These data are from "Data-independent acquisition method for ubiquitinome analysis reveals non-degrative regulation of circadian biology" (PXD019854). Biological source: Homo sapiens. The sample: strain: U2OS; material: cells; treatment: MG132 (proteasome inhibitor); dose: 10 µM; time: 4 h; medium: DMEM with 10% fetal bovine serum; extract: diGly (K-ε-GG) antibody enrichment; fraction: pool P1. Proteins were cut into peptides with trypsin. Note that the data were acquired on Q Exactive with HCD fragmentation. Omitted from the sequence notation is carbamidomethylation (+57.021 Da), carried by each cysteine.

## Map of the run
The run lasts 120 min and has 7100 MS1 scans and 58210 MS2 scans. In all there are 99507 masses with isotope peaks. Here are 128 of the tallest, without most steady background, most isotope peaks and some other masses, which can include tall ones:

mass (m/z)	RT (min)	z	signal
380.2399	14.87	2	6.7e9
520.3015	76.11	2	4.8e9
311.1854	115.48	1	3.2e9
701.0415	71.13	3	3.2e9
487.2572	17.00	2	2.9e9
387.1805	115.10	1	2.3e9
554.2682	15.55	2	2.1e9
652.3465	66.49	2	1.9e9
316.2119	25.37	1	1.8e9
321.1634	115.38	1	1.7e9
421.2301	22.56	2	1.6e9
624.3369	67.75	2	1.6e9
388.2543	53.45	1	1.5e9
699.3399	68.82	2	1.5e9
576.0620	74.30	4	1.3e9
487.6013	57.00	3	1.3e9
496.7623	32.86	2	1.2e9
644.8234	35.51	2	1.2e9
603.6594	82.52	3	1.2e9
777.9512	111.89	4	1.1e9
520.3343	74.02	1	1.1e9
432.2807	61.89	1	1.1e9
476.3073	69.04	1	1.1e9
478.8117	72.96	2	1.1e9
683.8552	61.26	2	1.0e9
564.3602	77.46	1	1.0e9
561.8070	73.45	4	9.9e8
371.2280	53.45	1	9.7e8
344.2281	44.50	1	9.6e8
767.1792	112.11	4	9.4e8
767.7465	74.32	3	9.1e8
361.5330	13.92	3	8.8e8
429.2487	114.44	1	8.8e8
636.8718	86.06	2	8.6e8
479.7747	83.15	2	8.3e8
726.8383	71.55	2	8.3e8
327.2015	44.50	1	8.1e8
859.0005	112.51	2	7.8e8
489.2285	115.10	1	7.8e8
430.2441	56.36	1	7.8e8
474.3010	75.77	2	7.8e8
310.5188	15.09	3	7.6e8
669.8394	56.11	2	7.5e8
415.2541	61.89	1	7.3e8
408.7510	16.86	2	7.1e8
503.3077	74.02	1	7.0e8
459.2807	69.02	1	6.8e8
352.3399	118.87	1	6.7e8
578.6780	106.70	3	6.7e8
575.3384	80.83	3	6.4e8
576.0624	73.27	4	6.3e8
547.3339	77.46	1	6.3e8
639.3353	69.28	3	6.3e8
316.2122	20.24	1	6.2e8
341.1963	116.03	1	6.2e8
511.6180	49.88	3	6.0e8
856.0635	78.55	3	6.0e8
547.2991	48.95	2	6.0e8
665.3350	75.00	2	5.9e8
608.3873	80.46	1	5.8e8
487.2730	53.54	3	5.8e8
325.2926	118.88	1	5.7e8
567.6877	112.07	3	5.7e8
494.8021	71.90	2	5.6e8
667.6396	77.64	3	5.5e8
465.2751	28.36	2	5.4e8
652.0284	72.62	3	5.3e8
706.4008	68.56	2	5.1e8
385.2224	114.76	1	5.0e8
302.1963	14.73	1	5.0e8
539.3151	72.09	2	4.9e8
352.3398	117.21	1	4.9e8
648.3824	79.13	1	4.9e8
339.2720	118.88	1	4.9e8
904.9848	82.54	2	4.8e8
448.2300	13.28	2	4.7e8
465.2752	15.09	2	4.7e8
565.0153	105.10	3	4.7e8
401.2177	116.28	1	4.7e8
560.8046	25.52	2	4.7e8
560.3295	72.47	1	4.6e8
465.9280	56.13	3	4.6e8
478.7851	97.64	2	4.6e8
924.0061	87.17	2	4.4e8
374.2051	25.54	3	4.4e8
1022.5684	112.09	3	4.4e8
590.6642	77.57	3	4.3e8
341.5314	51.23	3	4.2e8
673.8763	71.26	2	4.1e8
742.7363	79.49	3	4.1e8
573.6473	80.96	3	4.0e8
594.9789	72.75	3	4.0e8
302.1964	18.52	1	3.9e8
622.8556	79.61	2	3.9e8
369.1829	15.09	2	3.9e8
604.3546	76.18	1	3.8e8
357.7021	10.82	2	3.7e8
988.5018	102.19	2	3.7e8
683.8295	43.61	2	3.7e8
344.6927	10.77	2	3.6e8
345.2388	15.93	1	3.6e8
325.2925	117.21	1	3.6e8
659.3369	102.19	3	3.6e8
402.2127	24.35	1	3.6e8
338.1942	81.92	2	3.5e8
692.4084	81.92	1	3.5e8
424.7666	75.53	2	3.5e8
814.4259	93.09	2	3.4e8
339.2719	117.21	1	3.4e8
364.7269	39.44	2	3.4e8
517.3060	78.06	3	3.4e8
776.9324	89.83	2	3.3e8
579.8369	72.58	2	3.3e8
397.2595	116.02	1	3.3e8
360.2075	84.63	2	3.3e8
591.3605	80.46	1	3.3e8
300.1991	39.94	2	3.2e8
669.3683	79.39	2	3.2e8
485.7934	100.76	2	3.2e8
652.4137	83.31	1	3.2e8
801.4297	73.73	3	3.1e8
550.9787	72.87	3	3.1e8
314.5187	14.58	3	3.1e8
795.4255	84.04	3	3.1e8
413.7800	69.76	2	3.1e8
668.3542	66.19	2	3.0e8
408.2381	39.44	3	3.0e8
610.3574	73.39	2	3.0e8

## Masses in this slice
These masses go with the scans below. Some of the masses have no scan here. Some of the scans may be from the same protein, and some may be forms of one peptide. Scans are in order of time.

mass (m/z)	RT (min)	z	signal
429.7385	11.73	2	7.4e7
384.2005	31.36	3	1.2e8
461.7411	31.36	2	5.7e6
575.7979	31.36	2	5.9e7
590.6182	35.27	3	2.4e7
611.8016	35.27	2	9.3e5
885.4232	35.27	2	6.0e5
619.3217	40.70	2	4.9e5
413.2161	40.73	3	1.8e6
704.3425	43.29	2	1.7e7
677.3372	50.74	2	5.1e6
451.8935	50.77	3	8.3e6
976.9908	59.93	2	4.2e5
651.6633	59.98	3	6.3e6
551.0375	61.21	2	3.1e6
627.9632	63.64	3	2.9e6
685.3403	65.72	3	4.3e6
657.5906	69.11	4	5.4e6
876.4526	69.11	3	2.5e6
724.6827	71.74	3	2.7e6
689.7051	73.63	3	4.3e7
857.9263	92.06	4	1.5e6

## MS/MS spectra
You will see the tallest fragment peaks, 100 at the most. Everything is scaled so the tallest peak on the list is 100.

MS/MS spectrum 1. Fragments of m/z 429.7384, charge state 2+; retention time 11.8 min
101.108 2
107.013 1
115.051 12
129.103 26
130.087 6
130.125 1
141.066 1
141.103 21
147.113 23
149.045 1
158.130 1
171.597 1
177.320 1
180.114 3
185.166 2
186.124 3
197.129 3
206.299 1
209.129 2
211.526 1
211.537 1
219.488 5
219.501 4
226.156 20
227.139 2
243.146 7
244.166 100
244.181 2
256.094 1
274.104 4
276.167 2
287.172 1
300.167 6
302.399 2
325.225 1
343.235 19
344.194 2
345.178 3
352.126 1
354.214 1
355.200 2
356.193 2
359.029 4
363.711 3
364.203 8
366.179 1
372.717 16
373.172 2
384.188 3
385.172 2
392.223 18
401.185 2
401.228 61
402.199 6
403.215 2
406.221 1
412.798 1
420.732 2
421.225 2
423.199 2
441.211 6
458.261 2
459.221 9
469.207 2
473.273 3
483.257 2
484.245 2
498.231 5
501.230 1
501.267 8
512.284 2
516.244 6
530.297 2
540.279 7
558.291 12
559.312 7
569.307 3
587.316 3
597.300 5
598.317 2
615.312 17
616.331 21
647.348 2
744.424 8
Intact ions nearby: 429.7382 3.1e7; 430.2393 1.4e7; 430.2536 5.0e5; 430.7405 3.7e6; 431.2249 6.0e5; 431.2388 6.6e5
Call: K(+114.04)GTDVPK - 0.99
Annotation: 244.166 y2 | 129.103 y1-H2O | 147.113 y1 | 616.331 y6 | 226.156 y2-H2O | 343.235 y3 | 615.312 b5 | 559.312 y5 | 300.167 b2 | 130.087 y1-NH3 | 516.244 b4 | 498.231 b4-H2O | 597.300 b5-H2O | 274.104 GTD internal | 384.188 b3-NH3 | 587.316 a5 | 598.317 y6-H2O | 458.261 y4 | 420.732 parent-H2O(2+) | 101.108 K immonium | 373.172 GTDV internal | 227.139 y2-NH3 | 421.225 parent-NH3(2+) | 256.094 GTD-H2O internal | 325.225 y3-H2O

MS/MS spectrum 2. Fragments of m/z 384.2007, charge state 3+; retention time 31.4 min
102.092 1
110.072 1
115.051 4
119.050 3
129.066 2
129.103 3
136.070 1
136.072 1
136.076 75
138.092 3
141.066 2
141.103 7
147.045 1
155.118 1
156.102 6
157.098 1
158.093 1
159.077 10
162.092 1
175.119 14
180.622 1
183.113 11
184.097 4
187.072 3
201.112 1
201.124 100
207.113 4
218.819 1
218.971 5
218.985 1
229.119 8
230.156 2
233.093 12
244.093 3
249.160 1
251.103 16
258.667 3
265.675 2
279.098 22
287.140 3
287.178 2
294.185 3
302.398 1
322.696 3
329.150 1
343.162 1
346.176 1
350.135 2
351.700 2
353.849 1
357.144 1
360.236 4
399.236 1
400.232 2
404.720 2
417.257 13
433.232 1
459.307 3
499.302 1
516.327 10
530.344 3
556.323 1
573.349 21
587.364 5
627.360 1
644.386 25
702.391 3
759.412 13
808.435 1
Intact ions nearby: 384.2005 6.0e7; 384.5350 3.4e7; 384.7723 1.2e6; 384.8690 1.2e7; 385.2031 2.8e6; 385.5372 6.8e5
Call: DLYDAGVK(+114.04)R - 0.99
Annotation: 201.124 a2 | 136.076 Y immonium | 644.386 y5 | 279.098 YD internal | 573.349 y4 | 251.103 YD-CO internal | 175.119 y1 | 417.257 y2 | 759.412 y6 | 516.327 y3 | 159.077 DA-CO internal | 229.119 b2 | 129.103 GV-CO internal | 187.072 DA internal | 322.696 y5(2+) | 244.093 DAG internal | 258.667 y3(2+) | 400.232 y2-NH3 | 287.178 y4(2+) | 350.135 YDA internal | 129.066 AG internal | 157.098 GV internal | 499.302 y3-NH3 | 627.360 y5-NH3 | 158.093 y1-NH3 | 343.162 DAGV internal | 556.323 y4-NH3 | 399.236 GVK(+114.04) internal

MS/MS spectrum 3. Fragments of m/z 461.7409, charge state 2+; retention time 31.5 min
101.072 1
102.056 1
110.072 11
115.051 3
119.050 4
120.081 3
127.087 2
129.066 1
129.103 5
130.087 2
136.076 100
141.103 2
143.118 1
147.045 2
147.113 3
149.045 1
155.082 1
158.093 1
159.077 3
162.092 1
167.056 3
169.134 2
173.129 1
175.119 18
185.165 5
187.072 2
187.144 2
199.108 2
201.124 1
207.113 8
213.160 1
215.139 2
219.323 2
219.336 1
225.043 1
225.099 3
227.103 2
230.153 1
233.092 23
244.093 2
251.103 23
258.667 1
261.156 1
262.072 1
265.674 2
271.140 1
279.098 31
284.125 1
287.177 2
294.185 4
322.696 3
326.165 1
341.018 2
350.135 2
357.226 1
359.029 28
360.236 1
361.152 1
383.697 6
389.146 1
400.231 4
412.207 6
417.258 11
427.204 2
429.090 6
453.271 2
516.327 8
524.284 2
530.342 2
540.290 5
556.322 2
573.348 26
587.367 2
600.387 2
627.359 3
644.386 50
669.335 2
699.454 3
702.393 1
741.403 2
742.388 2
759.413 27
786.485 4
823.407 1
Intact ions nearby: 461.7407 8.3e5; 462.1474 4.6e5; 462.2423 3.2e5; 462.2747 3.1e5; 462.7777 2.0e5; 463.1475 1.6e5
Compared with scan 2, the neutral mass is about 228.11 Da lighter. The two peak together, so the shorter may have broken off the longer in the ion source. Recurring here: that scan's y1, y2, y3, y4, y4(2+), y5, y5(2+) and y6.
Call: YDAGVK(+114.04)R - 0.99
Annotation: 136.076 Y immonium | 644.386 y5 | 279.098 b2 | 759.413 y6 | 573.348 y4 | 251.103 a2 | 175.119 y1 | 417.258 y2 | 516.327 y3 | 400.231 y2-NH3 | 627.359 y5-NH3 | 322.696 y5(2+) | 159.077 DA-CO internal | 741.403 y6-H2O | 350.135 b3 | 187.072 DA internal | 244.093 DAG internal | 742.388 y6-NH3 | 556.322 y4-NH3 | 287.177 y4(2+) | 158.093 y1-NH3 | 389.146 b4-H2O | 129.066 AG internal | 101.072 AG-CO internal

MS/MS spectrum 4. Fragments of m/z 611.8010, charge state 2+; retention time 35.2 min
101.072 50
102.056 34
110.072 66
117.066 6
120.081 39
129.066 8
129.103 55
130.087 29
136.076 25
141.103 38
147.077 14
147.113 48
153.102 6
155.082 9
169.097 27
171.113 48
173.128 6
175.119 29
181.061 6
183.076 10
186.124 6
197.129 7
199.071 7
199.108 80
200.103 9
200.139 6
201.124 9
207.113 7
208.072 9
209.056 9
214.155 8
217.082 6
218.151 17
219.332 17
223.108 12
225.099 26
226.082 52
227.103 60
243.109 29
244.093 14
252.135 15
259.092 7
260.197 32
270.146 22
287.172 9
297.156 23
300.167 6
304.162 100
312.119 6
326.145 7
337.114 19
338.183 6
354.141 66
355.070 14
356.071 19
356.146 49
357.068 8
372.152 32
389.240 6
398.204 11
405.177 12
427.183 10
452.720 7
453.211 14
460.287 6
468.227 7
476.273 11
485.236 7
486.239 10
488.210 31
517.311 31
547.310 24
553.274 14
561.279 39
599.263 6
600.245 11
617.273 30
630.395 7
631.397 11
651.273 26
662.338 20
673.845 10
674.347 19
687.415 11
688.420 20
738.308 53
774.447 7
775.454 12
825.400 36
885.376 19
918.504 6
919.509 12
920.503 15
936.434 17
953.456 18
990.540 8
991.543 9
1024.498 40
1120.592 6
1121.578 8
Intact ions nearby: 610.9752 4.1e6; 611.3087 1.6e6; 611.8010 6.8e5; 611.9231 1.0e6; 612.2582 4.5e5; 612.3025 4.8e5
Call: TPAQYDASELK - 0.99
Annotation: 199.108 b2 | 129.103 y1-H2O | 101.072 Q immonium | 171.113 a2 | 147.113 y1 | 1024.498 y9 | 561.279 y10(2+) | 825.400 y7 | 102.056 E immonium | 260.197 y2 | 130.087 y1-NH3 | 136.076 Y immonium | 547.310 y5 | 297.156 PAQ internal | 270.146 b3 | 662.338 y6 | 953.456 y8 | 936.434 y8-NH3 | 252.135 b3-H2O | 476.273 y4 | 398.204 b4 | 468.227 y8-H2O(2+) | 389.240 y3

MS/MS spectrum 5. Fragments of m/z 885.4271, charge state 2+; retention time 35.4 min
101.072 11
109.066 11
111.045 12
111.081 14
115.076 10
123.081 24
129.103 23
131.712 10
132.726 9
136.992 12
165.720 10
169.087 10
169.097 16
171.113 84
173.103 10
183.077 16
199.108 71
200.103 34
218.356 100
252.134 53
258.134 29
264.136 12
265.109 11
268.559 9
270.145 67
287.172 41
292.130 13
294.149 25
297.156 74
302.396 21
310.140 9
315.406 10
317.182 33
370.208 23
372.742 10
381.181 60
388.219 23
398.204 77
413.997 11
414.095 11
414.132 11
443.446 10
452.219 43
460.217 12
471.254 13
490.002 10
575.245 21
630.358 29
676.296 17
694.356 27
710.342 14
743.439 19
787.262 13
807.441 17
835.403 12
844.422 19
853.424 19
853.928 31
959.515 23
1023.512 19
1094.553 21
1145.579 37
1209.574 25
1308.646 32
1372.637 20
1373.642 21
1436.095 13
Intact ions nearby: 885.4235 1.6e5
Against scan 4, the neutral mass is about 547.25 Da heavier. Recurring here: that scan's b2, b3 and b4. Moved by the same mass: that scan's y1 to 694.356 (y5 here), y2 to 807.441 (y6 here), y4 to 1023.512 (y8 here), y5 to 1094.553 (y9 here), y6 to 1209.574 (y10 here).
Call: TPAQYDASELK(+114.04)ASM(+15.99)K - 0.99
Annotation: 171.113 a2 | 398.204 b4 | 297.156 PAQ internal | 199.108 b2 | 270.145 b3 | 381.181 y3 | 252.134 b3-H2O | 452.219 y4 | 1145.579 y10-CH4SO | 317.182 y3-CH4SO | 1308.646 y11-CH4SO | 853.928 parent-CH4SO(2+)+i | 630.358 y5-CH4SO | 694.356 y5 | 294.149 y2 | 1209.574 y10 | 959.515 y8-CH4SO | 370.208 a4 | 388.219 y4-CH4SO | 129.103 y1-H2O | 575.245 PAQYD internal | 1094.553 y9 | 1373.642 y11+i | 1372.637 y11 | 853.424 parent-CH4SO(2+) | 743.439 y6-CH4SO | 1023.512 y8 | 676.296 b6 | 807.441 y6 | 460.217 PAQY internal | 101.072 Q immonium

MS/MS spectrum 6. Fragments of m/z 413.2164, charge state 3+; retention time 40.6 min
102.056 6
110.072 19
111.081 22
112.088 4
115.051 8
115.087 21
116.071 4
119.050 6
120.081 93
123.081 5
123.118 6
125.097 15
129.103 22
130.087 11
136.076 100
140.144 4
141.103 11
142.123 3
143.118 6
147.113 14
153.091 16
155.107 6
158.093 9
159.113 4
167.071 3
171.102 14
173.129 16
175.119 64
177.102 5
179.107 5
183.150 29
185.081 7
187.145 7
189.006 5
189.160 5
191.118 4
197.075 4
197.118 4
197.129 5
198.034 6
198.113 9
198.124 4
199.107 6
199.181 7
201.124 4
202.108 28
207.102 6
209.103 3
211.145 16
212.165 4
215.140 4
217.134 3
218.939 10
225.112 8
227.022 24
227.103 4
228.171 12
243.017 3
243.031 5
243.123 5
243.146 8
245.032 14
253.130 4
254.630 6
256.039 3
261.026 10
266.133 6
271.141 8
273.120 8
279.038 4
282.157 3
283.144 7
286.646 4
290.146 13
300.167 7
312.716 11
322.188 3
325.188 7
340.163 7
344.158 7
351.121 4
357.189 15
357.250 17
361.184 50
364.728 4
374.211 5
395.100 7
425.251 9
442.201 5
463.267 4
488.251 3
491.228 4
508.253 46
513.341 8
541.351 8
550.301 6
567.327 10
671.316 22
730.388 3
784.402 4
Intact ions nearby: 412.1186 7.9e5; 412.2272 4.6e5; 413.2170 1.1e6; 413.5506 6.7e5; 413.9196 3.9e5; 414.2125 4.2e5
Call: NK(+114.04)PLYFADR - 0.99
Annotation: 136.076 Y immonium | 120.081 F immonium | 175.119 y1 | 361.184 y3 | 508.253 y4 | 183.150 PL-CO internal | 671.316 y5 | 211.145 PL internal | 357.189 b2 | 290.146 y2 | 567.327 b4 | 158.093 y1-NH3 | 273.120 y2-NH3 | 340.163 b2-NH3 | 344.158 y3-NH3 | 254.630 y4(2+) | 550.301 b4-NH3 | 374.211 PLY internal | 491.228 y4-NH3 | 112.088 R-NH3 immonium | 784.402 y6 | 730.388 b5

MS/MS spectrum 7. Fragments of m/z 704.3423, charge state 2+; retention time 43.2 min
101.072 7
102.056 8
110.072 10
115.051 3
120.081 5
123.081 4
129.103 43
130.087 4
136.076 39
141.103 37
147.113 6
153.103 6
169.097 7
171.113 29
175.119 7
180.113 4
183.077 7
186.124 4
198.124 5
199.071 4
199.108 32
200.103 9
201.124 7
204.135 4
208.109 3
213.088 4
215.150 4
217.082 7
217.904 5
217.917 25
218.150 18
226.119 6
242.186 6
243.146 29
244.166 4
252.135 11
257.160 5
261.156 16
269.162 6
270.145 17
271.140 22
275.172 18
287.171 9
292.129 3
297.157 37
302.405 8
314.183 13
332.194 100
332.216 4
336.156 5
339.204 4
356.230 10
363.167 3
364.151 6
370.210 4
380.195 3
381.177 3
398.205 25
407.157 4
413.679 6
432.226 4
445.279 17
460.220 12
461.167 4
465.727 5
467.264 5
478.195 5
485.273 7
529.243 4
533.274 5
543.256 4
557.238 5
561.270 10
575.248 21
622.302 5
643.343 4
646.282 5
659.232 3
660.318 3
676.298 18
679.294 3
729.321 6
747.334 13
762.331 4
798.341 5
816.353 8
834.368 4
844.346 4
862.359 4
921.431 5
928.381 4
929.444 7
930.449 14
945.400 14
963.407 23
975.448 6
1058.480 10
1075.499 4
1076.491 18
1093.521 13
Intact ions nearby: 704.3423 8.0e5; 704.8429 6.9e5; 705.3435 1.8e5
Relative to scan 4, this peptide measures about 185.08 Da heavier. The peaks in common include that scan's b2, b3 and b4. Shifted by that mass: scan 4's y1 to 332.194 (y2 here), y2 to 445.279 (y3 here).
Call: TPAQYDASELK(+114.04)A - 0.99
Annotation: 332.194 y2 | 136.076 Y immonium | 297.157 PAQ internal | 199.108 b2 | 171.113 a2 | 398.205 b4 | 963.407 b9 | 575.248 PAQYD internal | 1076.491 b10 | 676.298 b6 | 270.145 b3 | 445.279 y3 | 945.400 b9-H2O | 747.334 b7 | 314.183 y2-H2O | 460.220 PAQY internal | 252.135 b3-H2O | 561.270 b5 | 1058.480 b10-H2O | 102.056 E immonium | 816.353 b8-H2O | 485.273 ELK(+114.04) internal | 101.072 Q immonium | 729.321 b7-H2O | 646.282 PAQYDA internal | 478.195 AQYD internal | 467.264 ELK(+114.04)-H2O internal | 533.274 a5 | 834.368 b8 | 370.210 a4 | 643.343 y5-H2O | 407.157 QYD internal | 543.256 b5-H2O | 363.167 AQY internal | 381.177 b4-NH3 | 380.195 b4-H2O

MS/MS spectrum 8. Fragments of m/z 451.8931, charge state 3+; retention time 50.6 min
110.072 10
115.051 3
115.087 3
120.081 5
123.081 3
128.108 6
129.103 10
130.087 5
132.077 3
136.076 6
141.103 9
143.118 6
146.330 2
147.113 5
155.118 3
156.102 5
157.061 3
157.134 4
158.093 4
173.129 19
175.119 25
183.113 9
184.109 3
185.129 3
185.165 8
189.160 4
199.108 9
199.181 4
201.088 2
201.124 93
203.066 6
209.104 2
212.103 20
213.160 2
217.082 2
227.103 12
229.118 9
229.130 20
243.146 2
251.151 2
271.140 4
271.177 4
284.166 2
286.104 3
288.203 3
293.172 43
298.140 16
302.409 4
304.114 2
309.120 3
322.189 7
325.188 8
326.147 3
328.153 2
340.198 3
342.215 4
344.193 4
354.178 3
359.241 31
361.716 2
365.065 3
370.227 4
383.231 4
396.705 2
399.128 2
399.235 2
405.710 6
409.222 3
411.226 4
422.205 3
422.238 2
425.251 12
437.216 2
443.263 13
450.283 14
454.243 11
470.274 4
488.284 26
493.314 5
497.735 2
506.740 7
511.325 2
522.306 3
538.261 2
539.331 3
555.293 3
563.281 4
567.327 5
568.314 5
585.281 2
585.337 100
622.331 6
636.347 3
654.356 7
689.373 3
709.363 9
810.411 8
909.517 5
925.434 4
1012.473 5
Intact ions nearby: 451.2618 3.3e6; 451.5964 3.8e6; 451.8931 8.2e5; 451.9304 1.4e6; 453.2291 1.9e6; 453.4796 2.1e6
Call: DIISDTSGDFRK - 0.99
Annotation: 201.124 a2 | 450.283 y3 | 129.103 y1-H2O | 229.118 b2 | 709.363 y6 | 810.411 y7 | 506.740 y9(2+) | 622.331 y5 | 405.710 y7(2+) | 147.113 y1 | 120.081 F immonium | 1012.473 y9 | 130.087 y1-NH3 | 411.226 b4-H2O | 925.434 y8 | 563.281 y10(2+) | 286.104 SDT-H2O internal | 396.705 y7-H2O(2+) | 304.114 SDT internal | 497.735 y9-H2O(2+)

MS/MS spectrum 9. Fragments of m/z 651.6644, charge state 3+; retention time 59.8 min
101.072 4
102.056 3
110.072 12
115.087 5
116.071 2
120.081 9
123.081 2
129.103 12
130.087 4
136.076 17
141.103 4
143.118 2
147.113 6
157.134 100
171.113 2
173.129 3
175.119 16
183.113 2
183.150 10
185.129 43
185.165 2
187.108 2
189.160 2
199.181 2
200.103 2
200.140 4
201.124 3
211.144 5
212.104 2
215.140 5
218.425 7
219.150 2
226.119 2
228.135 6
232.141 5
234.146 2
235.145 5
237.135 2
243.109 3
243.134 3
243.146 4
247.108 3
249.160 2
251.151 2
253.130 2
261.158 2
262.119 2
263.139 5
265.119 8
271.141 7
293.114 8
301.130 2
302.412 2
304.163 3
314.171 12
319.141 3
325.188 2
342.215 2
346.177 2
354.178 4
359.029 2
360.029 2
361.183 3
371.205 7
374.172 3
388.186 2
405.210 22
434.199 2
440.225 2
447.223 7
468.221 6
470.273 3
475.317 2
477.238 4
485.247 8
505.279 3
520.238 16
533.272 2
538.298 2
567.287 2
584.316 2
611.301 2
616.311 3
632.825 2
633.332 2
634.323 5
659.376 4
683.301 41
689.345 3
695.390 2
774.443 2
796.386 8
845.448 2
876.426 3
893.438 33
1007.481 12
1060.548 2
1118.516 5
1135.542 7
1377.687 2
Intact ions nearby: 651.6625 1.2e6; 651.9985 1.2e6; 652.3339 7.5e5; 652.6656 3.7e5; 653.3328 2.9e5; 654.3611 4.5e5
Call: AIEYVK(+114.04)QNPLYDTER - 0.99
Annotation: 157.134 a2 | 185.129 b2 | 683.301 y5 | 893.438 y7 | 405.210 y3 | 136.076 Y immonium | 175.119 y1 | 520.238 y4 | 1007.481 y8 | 314.171 b3 | 183.150 PL-CO internal | 265.119 EY-CO internal | 485.247 K(+114.04)QN internal | 293.114 EY internal | 796.386 y6 | 1135.542 y9 | 371.205 K(+114.04)Q internal | 447.223 y7(2+) | 634.323 EYVK(+114.04) internal | 1118.516 y9-NH3 | 235.145 YV-CO internal | 215.140 IE-CO internal | 211.144 PL internal | 263.139 YV internal | 477.238 b4 | 101.072 Q immonium | 102.056 E immonium | 243.109 QN internal | 689.345 y10(2+) | 304.163 y2 | 243.134 IE internal | 470.273 VK(+114.04)Q internal | 505.279 YVK(+114.04) internal | 584.316 VK(+114.04)QN internal | 342.215 VK(+114.04) internal | 325.188 NPL internal | 1377.687 y10 | 388.186 y3-NH3 | 1060.548 b8 | 212.104 NP internal

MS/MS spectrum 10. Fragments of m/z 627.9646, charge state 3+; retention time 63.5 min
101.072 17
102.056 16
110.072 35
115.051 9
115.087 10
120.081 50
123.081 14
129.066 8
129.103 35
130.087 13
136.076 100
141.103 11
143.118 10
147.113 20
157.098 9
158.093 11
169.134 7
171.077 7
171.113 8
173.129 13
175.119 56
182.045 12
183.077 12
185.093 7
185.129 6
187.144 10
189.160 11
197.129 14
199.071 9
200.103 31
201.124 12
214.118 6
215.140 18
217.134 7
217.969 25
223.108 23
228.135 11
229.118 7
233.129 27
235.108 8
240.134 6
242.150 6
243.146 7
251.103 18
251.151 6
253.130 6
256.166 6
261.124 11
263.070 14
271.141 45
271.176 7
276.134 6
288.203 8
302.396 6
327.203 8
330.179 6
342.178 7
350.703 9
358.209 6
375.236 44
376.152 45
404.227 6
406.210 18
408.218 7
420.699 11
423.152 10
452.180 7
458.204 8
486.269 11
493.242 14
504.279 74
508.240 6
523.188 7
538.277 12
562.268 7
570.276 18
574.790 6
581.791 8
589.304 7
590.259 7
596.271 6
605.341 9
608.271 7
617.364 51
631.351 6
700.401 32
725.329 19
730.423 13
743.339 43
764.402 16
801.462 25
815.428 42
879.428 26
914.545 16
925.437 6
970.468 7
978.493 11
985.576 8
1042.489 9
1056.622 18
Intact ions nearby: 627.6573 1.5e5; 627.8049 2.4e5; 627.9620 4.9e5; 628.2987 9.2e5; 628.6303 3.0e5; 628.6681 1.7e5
Call: YK(+114.04)SYSPYDM(+15.99)LESIR - 0.99
Annotation: 136.076 Y immonium | 504.279 y4 | 175.119 y1 | 617.364 y5 | 376.152 PYD internal | 375.236 y3 | 743.339 b5 | 815.428 y7-CH4SO | 700.401 y6-CH4SO | 879.428 y7 | 725.329 b5-H2O | 406.210 b2 | 570.276 y9(2+) | 764.402 y6 | 102.056 E immonium | 493.242 b3 | 538.277 y9-CH4SO(2+) | 158.093 y1-NH3 | 486.269 y4-H2O | 978.493 y8-CH4SO | 420.699 b6(2+) | 1042.489 y8 | 288.203 y2 | 523.188 PYDM(+15.99) internal | 271.176 y2-NH3 | 358.209 y3-NH3

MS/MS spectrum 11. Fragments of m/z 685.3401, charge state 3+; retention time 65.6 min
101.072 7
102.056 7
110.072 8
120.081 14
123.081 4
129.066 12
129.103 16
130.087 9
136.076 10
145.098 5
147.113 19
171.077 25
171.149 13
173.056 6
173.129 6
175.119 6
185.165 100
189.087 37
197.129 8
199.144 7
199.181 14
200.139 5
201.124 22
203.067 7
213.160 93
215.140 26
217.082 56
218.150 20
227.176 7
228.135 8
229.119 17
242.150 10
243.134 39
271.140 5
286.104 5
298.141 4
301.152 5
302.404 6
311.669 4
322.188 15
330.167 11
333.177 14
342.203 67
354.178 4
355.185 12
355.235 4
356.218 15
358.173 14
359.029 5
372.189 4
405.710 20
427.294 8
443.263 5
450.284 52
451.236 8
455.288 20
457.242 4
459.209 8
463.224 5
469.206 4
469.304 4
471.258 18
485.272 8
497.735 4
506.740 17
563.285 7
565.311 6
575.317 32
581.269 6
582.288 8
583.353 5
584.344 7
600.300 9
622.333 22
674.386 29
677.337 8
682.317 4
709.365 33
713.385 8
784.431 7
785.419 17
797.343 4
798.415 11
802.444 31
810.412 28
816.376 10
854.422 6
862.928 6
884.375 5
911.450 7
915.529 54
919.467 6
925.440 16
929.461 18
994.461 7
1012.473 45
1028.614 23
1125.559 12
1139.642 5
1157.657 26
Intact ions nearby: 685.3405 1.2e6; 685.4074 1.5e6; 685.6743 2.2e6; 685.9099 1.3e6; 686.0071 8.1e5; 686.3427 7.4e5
Compared with scan 8, the neutral mass is about 700.34 Da heavier. Shared peaks include that scan's y5, y6, y7, y7(2+), y8, y9, y9(2+) and y10(2+). Moved by the same mass: that scan's b2 to 929.461 (b7 here).
Call: TDLEK(+114.04)DIISDTSGDFRK - 0.99
Annotation: 342.203 DII internal | 217.082 b2 | 450.284 y3 | 1012.473 y9 | 189.087 a2 | 709.365 y6 | 810.412 y7 | 622.333 y5 | 405.710 y7(2+) | 147.113 y1 | 471.258 K(+114.04)DI internal | 929.461 b7 | 506.740 y9(2+) | 925.440 y8 | 129.103 y1-H2O | 120.081 F immonium | 1125.559 y10 | 355.185 y6(2+) | 330.167 b3 | 816.376 b6 | 130.087 y1-NH3 | 600.300 DLEK(+114.04) internal | 677.337 y12(2+) | 485.272 LEK(+114.04) internal | 459.209 b4 | 994.461 y9-H2O | 584.344 K(+114.04)DII internal | 563.285 y10(2+) | 911.450 b7-H2O | 102.056 E immonium | 565.311 y4 | 854.422 y14-NH3(2+) | 919.467 y15(2+) | 862.928 y14(2+) | 463.224 y8(2+) | 497.735 y9-H2O(2+) | 311.669 y5(2+)

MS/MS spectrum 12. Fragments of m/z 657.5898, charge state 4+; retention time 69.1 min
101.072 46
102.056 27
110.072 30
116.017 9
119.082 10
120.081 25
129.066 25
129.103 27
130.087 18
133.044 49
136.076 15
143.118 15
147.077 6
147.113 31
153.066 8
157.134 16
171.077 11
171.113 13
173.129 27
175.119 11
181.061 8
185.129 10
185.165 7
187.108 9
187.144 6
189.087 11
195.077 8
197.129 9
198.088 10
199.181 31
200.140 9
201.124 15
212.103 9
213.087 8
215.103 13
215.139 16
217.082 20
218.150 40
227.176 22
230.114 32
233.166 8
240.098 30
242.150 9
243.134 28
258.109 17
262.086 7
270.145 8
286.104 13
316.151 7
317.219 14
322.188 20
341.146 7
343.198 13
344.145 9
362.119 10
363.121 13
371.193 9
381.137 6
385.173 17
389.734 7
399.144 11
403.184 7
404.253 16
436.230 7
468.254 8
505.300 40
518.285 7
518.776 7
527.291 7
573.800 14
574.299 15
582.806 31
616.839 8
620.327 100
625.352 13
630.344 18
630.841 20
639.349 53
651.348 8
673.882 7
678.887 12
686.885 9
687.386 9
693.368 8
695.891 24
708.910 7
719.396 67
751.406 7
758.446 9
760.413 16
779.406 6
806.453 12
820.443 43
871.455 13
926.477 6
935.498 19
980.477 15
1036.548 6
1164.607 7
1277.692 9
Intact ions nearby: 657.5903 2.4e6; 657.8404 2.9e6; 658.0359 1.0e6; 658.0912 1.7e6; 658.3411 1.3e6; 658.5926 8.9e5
Call: ALHK(+114.04)ELETQLLEQCTVDTSVAK - 0.99
Annotation: 620.327 y6 | 719.396 y7 | 639.349 b10(2+) | 133.044 C(cam) immonium | 101.072 Q immonium | 820.443 y8 | 505.300 y5 | 218.150 y2 | 230.114 TQ internal | 582.806 b9(2+) | 199.181 LL-CO internal | 147.113 y1 | 110.072 H immonium | 240.098 EQ-H2O internal | 243.134 EL internal | 102.056 E immonium | 129.103 y1-H2O | 695.891 b11(2+) | 227.176 LL internal | 217.082 DT internal | 630.841 b10-NH3(2+) | 322.188 b3 | 935.498 b7 | 630.344 b10-H2O(2+) | 130.087 y1-NH3 | 258.109 EQ internal | 215.139 EL-CO internal | 760.413 b12(2+) | 157.134 a2 | 404.253 y4 | 980.477 y9 | 143.118 VA-CO internal | 201.124 y2-NH3 | 574.299 b9-NH3(2+) | 317.219 y3 | 573.800 b9-H2O(2+) | 215.103 VD internal | 343.198 TQL internal | 171.113 VA internal | 806.453 b6 | 189.087 TS internal | 171.077 TS-H2O internal | 185.129 b2 | 687.386 b11-H2O(2+)+i | 187.108 SV internal | 212.103 TQ-H2O internal | 686.885 b11-H2O(2+) | 200.140 y2-H2O | 242.150 QL internal | 1277.692 b10 | 371.193 LEQ internal | 468.254 b7(2+) | 693.368 b5 | 518.776 b8(2+) | 262.086 CT internal | 1164.607 b9 | 316.151 TVD internal | 403.184 VDTS internal | 751.406 b12-H2O(2+) | 1036.548 b8

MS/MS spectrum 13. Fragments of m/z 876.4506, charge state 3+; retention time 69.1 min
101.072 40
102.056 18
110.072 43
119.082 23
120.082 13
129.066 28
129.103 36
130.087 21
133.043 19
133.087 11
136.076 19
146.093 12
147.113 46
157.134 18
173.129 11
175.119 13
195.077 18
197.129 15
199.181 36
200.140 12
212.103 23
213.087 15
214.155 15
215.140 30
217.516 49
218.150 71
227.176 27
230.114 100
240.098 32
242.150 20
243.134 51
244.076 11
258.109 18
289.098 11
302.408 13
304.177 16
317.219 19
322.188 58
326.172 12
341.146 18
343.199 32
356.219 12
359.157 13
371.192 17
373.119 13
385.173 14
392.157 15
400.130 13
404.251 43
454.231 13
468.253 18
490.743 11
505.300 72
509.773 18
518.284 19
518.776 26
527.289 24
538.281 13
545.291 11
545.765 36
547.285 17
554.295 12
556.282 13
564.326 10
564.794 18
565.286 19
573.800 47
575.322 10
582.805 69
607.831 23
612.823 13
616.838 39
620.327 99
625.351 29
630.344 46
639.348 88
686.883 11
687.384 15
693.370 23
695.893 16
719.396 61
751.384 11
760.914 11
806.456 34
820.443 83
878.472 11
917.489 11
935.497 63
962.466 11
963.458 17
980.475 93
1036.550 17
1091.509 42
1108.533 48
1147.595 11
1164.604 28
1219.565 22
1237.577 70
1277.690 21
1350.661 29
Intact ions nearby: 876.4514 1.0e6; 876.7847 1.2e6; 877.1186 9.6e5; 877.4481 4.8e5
The same neutral mass as scan 12, in a different charge state and at about the same time. Shared peaks include scan 12's y2, y3, y4, y5, y6, y7, y8 and y9.
Call: ALHK(+114.04)ELETQLLEQCTVDTSVAK - 0.99
Annotation: 230.114 TQ internal | 620.327 y6 | 980.475 y9 | 639.348 b10(2+) | 820.443 y8 | 505.300 y5 | 218.150 y2 | 1237.577 y11 | 582.805 b9(2+) | 935.497 b7 | 719.396 y7 | 322.188 b3 | 243.134 EL internal | 1108.533 y10 | 573.800 b9-H2O(2+) | 630.344 b10-H2O(2+) | 147.113 y1 | 404.251 y4 | 110.072 H immonium | 1091.509 y10-NH3 | 101.072 Q immonium | 199.181 LL-CO internal | 545.765 y10-H2O(2+) | 129.103 y1-H2O | 806.456 b6 | 240.098 EQ-H2O internal | 343.199 TQL internal | 215.140 EL-CO internal | 1350.661 y12 | 1164.604 b9 | 227.176 LL internal | 518.776 b8(2+) | 212.103 TQ-H2O internal | 693.370 b5 | 1219.565 y11-H2O | 130.087 y1-NH3 | 1277.690 b10 | 242.150 QL internal | 317.219 y3 | 133.043 C(cam) immonium | 157.134 a2 | 341.146 ETQ-H2O internal | 258.109 EQ internal | 468.253 b7(2+) | 102.056 E immonium | 509.773 b8-H2O(2+) | 371.192 LEQ internal | 1036.550 b8 | 304.177 b3-H2O | 695.893 b11(2+) | 214.155 QL-CO internal | 687.384 b11-NH3(2+) | 359.157 ETQ internal | 200.140 y2-H2O | 356.219 LLE internal | 962.466 y9-H2O | 490.743 y9(2+) | 289.098 QC internal | 917.489 b7-H2O | 686.883 b11-H2O(2+) | 564.326 b4

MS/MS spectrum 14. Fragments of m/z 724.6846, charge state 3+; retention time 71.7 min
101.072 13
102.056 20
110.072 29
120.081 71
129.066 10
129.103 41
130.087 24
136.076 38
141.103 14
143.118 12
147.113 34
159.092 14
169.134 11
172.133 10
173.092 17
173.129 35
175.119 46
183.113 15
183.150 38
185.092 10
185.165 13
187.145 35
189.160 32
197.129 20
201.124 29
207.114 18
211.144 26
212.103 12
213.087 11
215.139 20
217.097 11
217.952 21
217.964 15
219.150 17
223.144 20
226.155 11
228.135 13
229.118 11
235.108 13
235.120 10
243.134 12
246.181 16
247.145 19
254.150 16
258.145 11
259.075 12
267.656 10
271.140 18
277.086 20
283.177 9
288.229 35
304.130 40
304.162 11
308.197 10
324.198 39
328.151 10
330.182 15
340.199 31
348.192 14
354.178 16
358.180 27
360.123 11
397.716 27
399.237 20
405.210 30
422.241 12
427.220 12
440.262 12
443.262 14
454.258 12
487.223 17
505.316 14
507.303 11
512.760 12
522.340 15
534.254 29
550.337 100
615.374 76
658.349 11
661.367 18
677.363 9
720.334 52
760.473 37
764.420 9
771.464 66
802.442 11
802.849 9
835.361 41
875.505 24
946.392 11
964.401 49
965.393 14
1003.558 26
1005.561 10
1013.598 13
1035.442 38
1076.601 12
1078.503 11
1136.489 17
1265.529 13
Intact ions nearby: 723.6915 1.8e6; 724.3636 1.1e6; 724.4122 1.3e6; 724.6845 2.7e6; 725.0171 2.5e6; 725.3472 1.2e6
Call: K(+114.04)PPIPLM(+15.99)ETAEDWETER - 0.99
Annotation: 550.337 b4 | 720.334 y5 | 964.401 y7 | 175.119 y1 | 835.361 y6 | 324.198 b5(2+) | 1035.442 y8 | 760.473 b6 | 340.199 b2 | 405.210 y3 | 534.254 y4 | 358.180 PLM(+15.99) internal | 102.056 E immonium | 1136.489 y9 | 487.223 PLM(+15.99)E internal | 522.340 a4 | 159.092 W immonium | 1265.529 y10 | 454.258 b7(2+) | 946.392 y7-H2O | 304.162 y2 | 308.197 PPI internal | 802.849 y13-H2O(2+)

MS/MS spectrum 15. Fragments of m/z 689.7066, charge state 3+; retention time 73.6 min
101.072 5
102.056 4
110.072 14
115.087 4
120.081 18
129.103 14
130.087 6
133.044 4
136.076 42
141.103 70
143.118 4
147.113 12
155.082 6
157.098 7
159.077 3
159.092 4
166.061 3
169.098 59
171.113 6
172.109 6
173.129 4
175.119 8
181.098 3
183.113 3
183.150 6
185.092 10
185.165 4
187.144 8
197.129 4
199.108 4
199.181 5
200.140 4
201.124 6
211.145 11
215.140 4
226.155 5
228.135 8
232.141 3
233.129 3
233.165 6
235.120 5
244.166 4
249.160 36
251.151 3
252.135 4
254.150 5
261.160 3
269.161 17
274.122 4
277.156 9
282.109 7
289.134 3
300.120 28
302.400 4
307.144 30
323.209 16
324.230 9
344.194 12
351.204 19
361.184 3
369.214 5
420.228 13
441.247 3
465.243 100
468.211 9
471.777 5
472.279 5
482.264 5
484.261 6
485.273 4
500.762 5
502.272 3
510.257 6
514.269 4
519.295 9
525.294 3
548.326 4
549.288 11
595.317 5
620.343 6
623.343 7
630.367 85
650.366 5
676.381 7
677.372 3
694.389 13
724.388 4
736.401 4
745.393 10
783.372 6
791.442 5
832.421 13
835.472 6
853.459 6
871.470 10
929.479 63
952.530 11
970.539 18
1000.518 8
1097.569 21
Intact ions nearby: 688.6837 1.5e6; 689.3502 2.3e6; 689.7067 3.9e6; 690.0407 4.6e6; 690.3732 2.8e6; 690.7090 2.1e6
Call: YIK(+114.04)TPPGVPAPSDPLLCK - 0.99
Annotation: 465.243 y8(2+) | 630.367 y5 | 141.103 PA-CO internal | 929.479 y8 | 169.098 PA internal | 136.076 Y immonium | 249.160 a2 | 307.144 y2 | 300.120 PSD internal | 1097.569 y10 | 351.204 PPGV internal | 970.539 b8 | 129.103 y1-H2O | 420.228 y3 | 832.421 y7 | 344.194 K(+114.04)T internal | 147.113 y1 | 952.530 y17(2+) | 211.145 PL internal | 549.288 y10(2+) | 871.470 b7 | 185.092 PS internal | 745.393 y6 | 468.211 PAPSD internal | 519.295 b3 | 277.156 b2 | 324.230 PLL internal | 1000.518 y9 | 282.109 PSD-H2O internal | 623.343 PSDPLL internal | 157.098 GV internal | 130.087 y1-NH3 | 183.150 PL-CO internal | 484.261 PLLC internal | 510.257 PSDPL internal | 853.459 b7-H2O | 620.343 b4 | 155.082 PG internal | 171.113 TP-CO internal | 500.762 y9(2+) | 254.150 PGV internal | 252.135 PPG internal | 199.108 TP internal | 133.044 C(cam) immonium | 197.129 VP internal | 274.122 LC internal | 724.388 y14(2+) | 289.134 y2-H2O | 525.294 b9-H2O(2+) | 441.247 K(+114.04)TP internal | 181.098 TP-H2O internal | 502.272 b3-NH3

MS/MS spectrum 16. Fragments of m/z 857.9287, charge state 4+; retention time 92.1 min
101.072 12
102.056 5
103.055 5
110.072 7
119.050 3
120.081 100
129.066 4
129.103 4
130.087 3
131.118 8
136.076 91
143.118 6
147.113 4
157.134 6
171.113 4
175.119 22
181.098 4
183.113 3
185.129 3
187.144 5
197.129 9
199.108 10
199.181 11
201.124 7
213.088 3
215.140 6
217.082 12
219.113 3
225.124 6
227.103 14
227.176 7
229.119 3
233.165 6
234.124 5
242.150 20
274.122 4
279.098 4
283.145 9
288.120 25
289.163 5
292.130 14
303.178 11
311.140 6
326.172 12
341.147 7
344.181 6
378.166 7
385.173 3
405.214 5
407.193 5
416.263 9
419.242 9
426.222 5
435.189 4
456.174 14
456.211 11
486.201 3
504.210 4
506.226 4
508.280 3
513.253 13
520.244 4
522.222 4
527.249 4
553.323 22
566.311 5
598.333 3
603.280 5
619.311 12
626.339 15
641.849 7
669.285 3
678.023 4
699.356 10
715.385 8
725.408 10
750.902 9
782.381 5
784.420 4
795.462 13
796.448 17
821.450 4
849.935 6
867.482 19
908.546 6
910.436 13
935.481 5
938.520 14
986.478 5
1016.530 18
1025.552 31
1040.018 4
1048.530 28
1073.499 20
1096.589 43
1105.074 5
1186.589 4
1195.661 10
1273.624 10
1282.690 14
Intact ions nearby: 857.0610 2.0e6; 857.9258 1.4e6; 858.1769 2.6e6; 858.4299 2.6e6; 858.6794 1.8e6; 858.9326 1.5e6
Call: LQYDVYQYFLPENDLTEEM(+15.99)LLK(+114.04)HLQR - 0.99
Annotation: 120.081 F immonium | 136.076 Y immonium | 1048.530 y16(2+) | 175.119 y1 | 553.323 y4 | 242.150 b2 | 1073.499 b8 | 1016.530 y16-CH4SO(2+) | 456.174 PEND internal | 795.462 y5 | 910.436 b7 | 619.311 b5 | 101.072 Q immonium | 326.172 LTE-H2O internal | 303.178 y2 | 699.356 y16(3+) | 416.263 y3 | 110.072 H immonium | 341.147 PEN internal | 378.166 YDV internal | 225.124 b2-NH3 | 344.181 LTE internal | 908.546 y6 | 405.214 b3 | 935.481 y14(2+) | 1105.074 y17(2+) | 102.056 E immonium | 782.381 b6 | 1040.018 y16-NH3(2+) | 506.226 QYDV internal | 520.244 b4

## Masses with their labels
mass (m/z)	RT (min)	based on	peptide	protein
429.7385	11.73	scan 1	K(+114.04)GTDVPK	ANXA2 (or a close relative)
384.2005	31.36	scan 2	DLYDAGVK(+114.04)R	ANXA2 (or a close relative)
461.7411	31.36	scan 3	YDAGVK(+114.04)R	ANXA2 (or a close relative)
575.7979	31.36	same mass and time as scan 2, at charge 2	DLYDAGVK(+114.04)R	ANXA2 (or a close relative)
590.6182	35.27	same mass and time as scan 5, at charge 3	TPAQYDASELK(+114.04)ASM(+15.99)K	ANXA2 (or a close relative)
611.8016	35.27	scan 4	TPAQYDASELK	ANXA2 (or a close relative)
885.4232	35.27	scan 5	TPAQYDASELK(+114.04)ASM(+15.99)K	ANXA2 (or a close relative)
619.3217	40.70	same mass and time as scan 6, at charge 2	NK(+114.04)PLYFADR	ANXA2
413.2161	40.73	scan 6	NK(+114.04)PLYFADR	ANXA2
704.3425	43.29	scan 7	TPAQYDASELK(+114.04)A	ANXA2 (or a close relative)
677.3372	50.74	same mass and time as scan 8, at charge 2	DIISDTSGDFRK	ANXA2 (or a close relative)
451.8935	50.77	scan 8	DIISDTSGDFRK	ANXA2 (or a close relative)
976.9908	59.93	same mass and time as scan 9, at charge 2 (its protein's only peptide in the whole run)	AIEYVK(+114.04)QNPLYDTER	METTL6 (rests on one peptide)
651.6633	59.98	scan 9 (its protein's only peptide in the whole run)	AIEYVK(+114.04)QNPLYDTER	METTL6 (rests on one peptide)
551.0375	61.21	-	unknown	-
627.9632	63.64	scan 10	YK(+114.04)SYSPYDM(+15.99)LESIR	ANXA2 (or a close relative)
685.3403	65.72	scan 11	TDLEK(+114.04)DIISDTSGDFRK	ANXA2 (or a close relative)
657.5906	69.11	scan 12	ALHK(+114.04)ELETQLLEQCTVDTSVAK	ACTR10
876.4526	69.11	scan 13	ALHK(+114.04)ELETQLLEQCTVDTSVAK	ACTR10
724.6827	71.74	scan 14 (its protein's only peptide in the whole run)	K(+114.04)PPIPLM(+15.99)ETAEDWETER	MTMR11 (rests on one peptide)
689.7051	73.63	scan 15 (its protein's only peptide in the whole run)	YIK(+114.04)TPPGVPAPSDPLLCK	RBMS2 (rests on one peptide)
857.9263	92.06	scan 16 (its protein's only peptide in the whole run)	LQYDVYQYFLPENDLTEEM(+15.99)LLK(+114.04)HLQR	TM7SF3 (rests on one peptide)

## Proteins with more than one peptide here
- Scans 1, 2, 3, 4, 5, 6, 7, 8, 10 and 11: 10 peptides of Annexin A2 (ANXA2, P07355). These scans cover residues 105-119, 153-169, 197-212, 232-245 and 265-273 of its 339 residues. 9 of the peptides could also come from a close relative.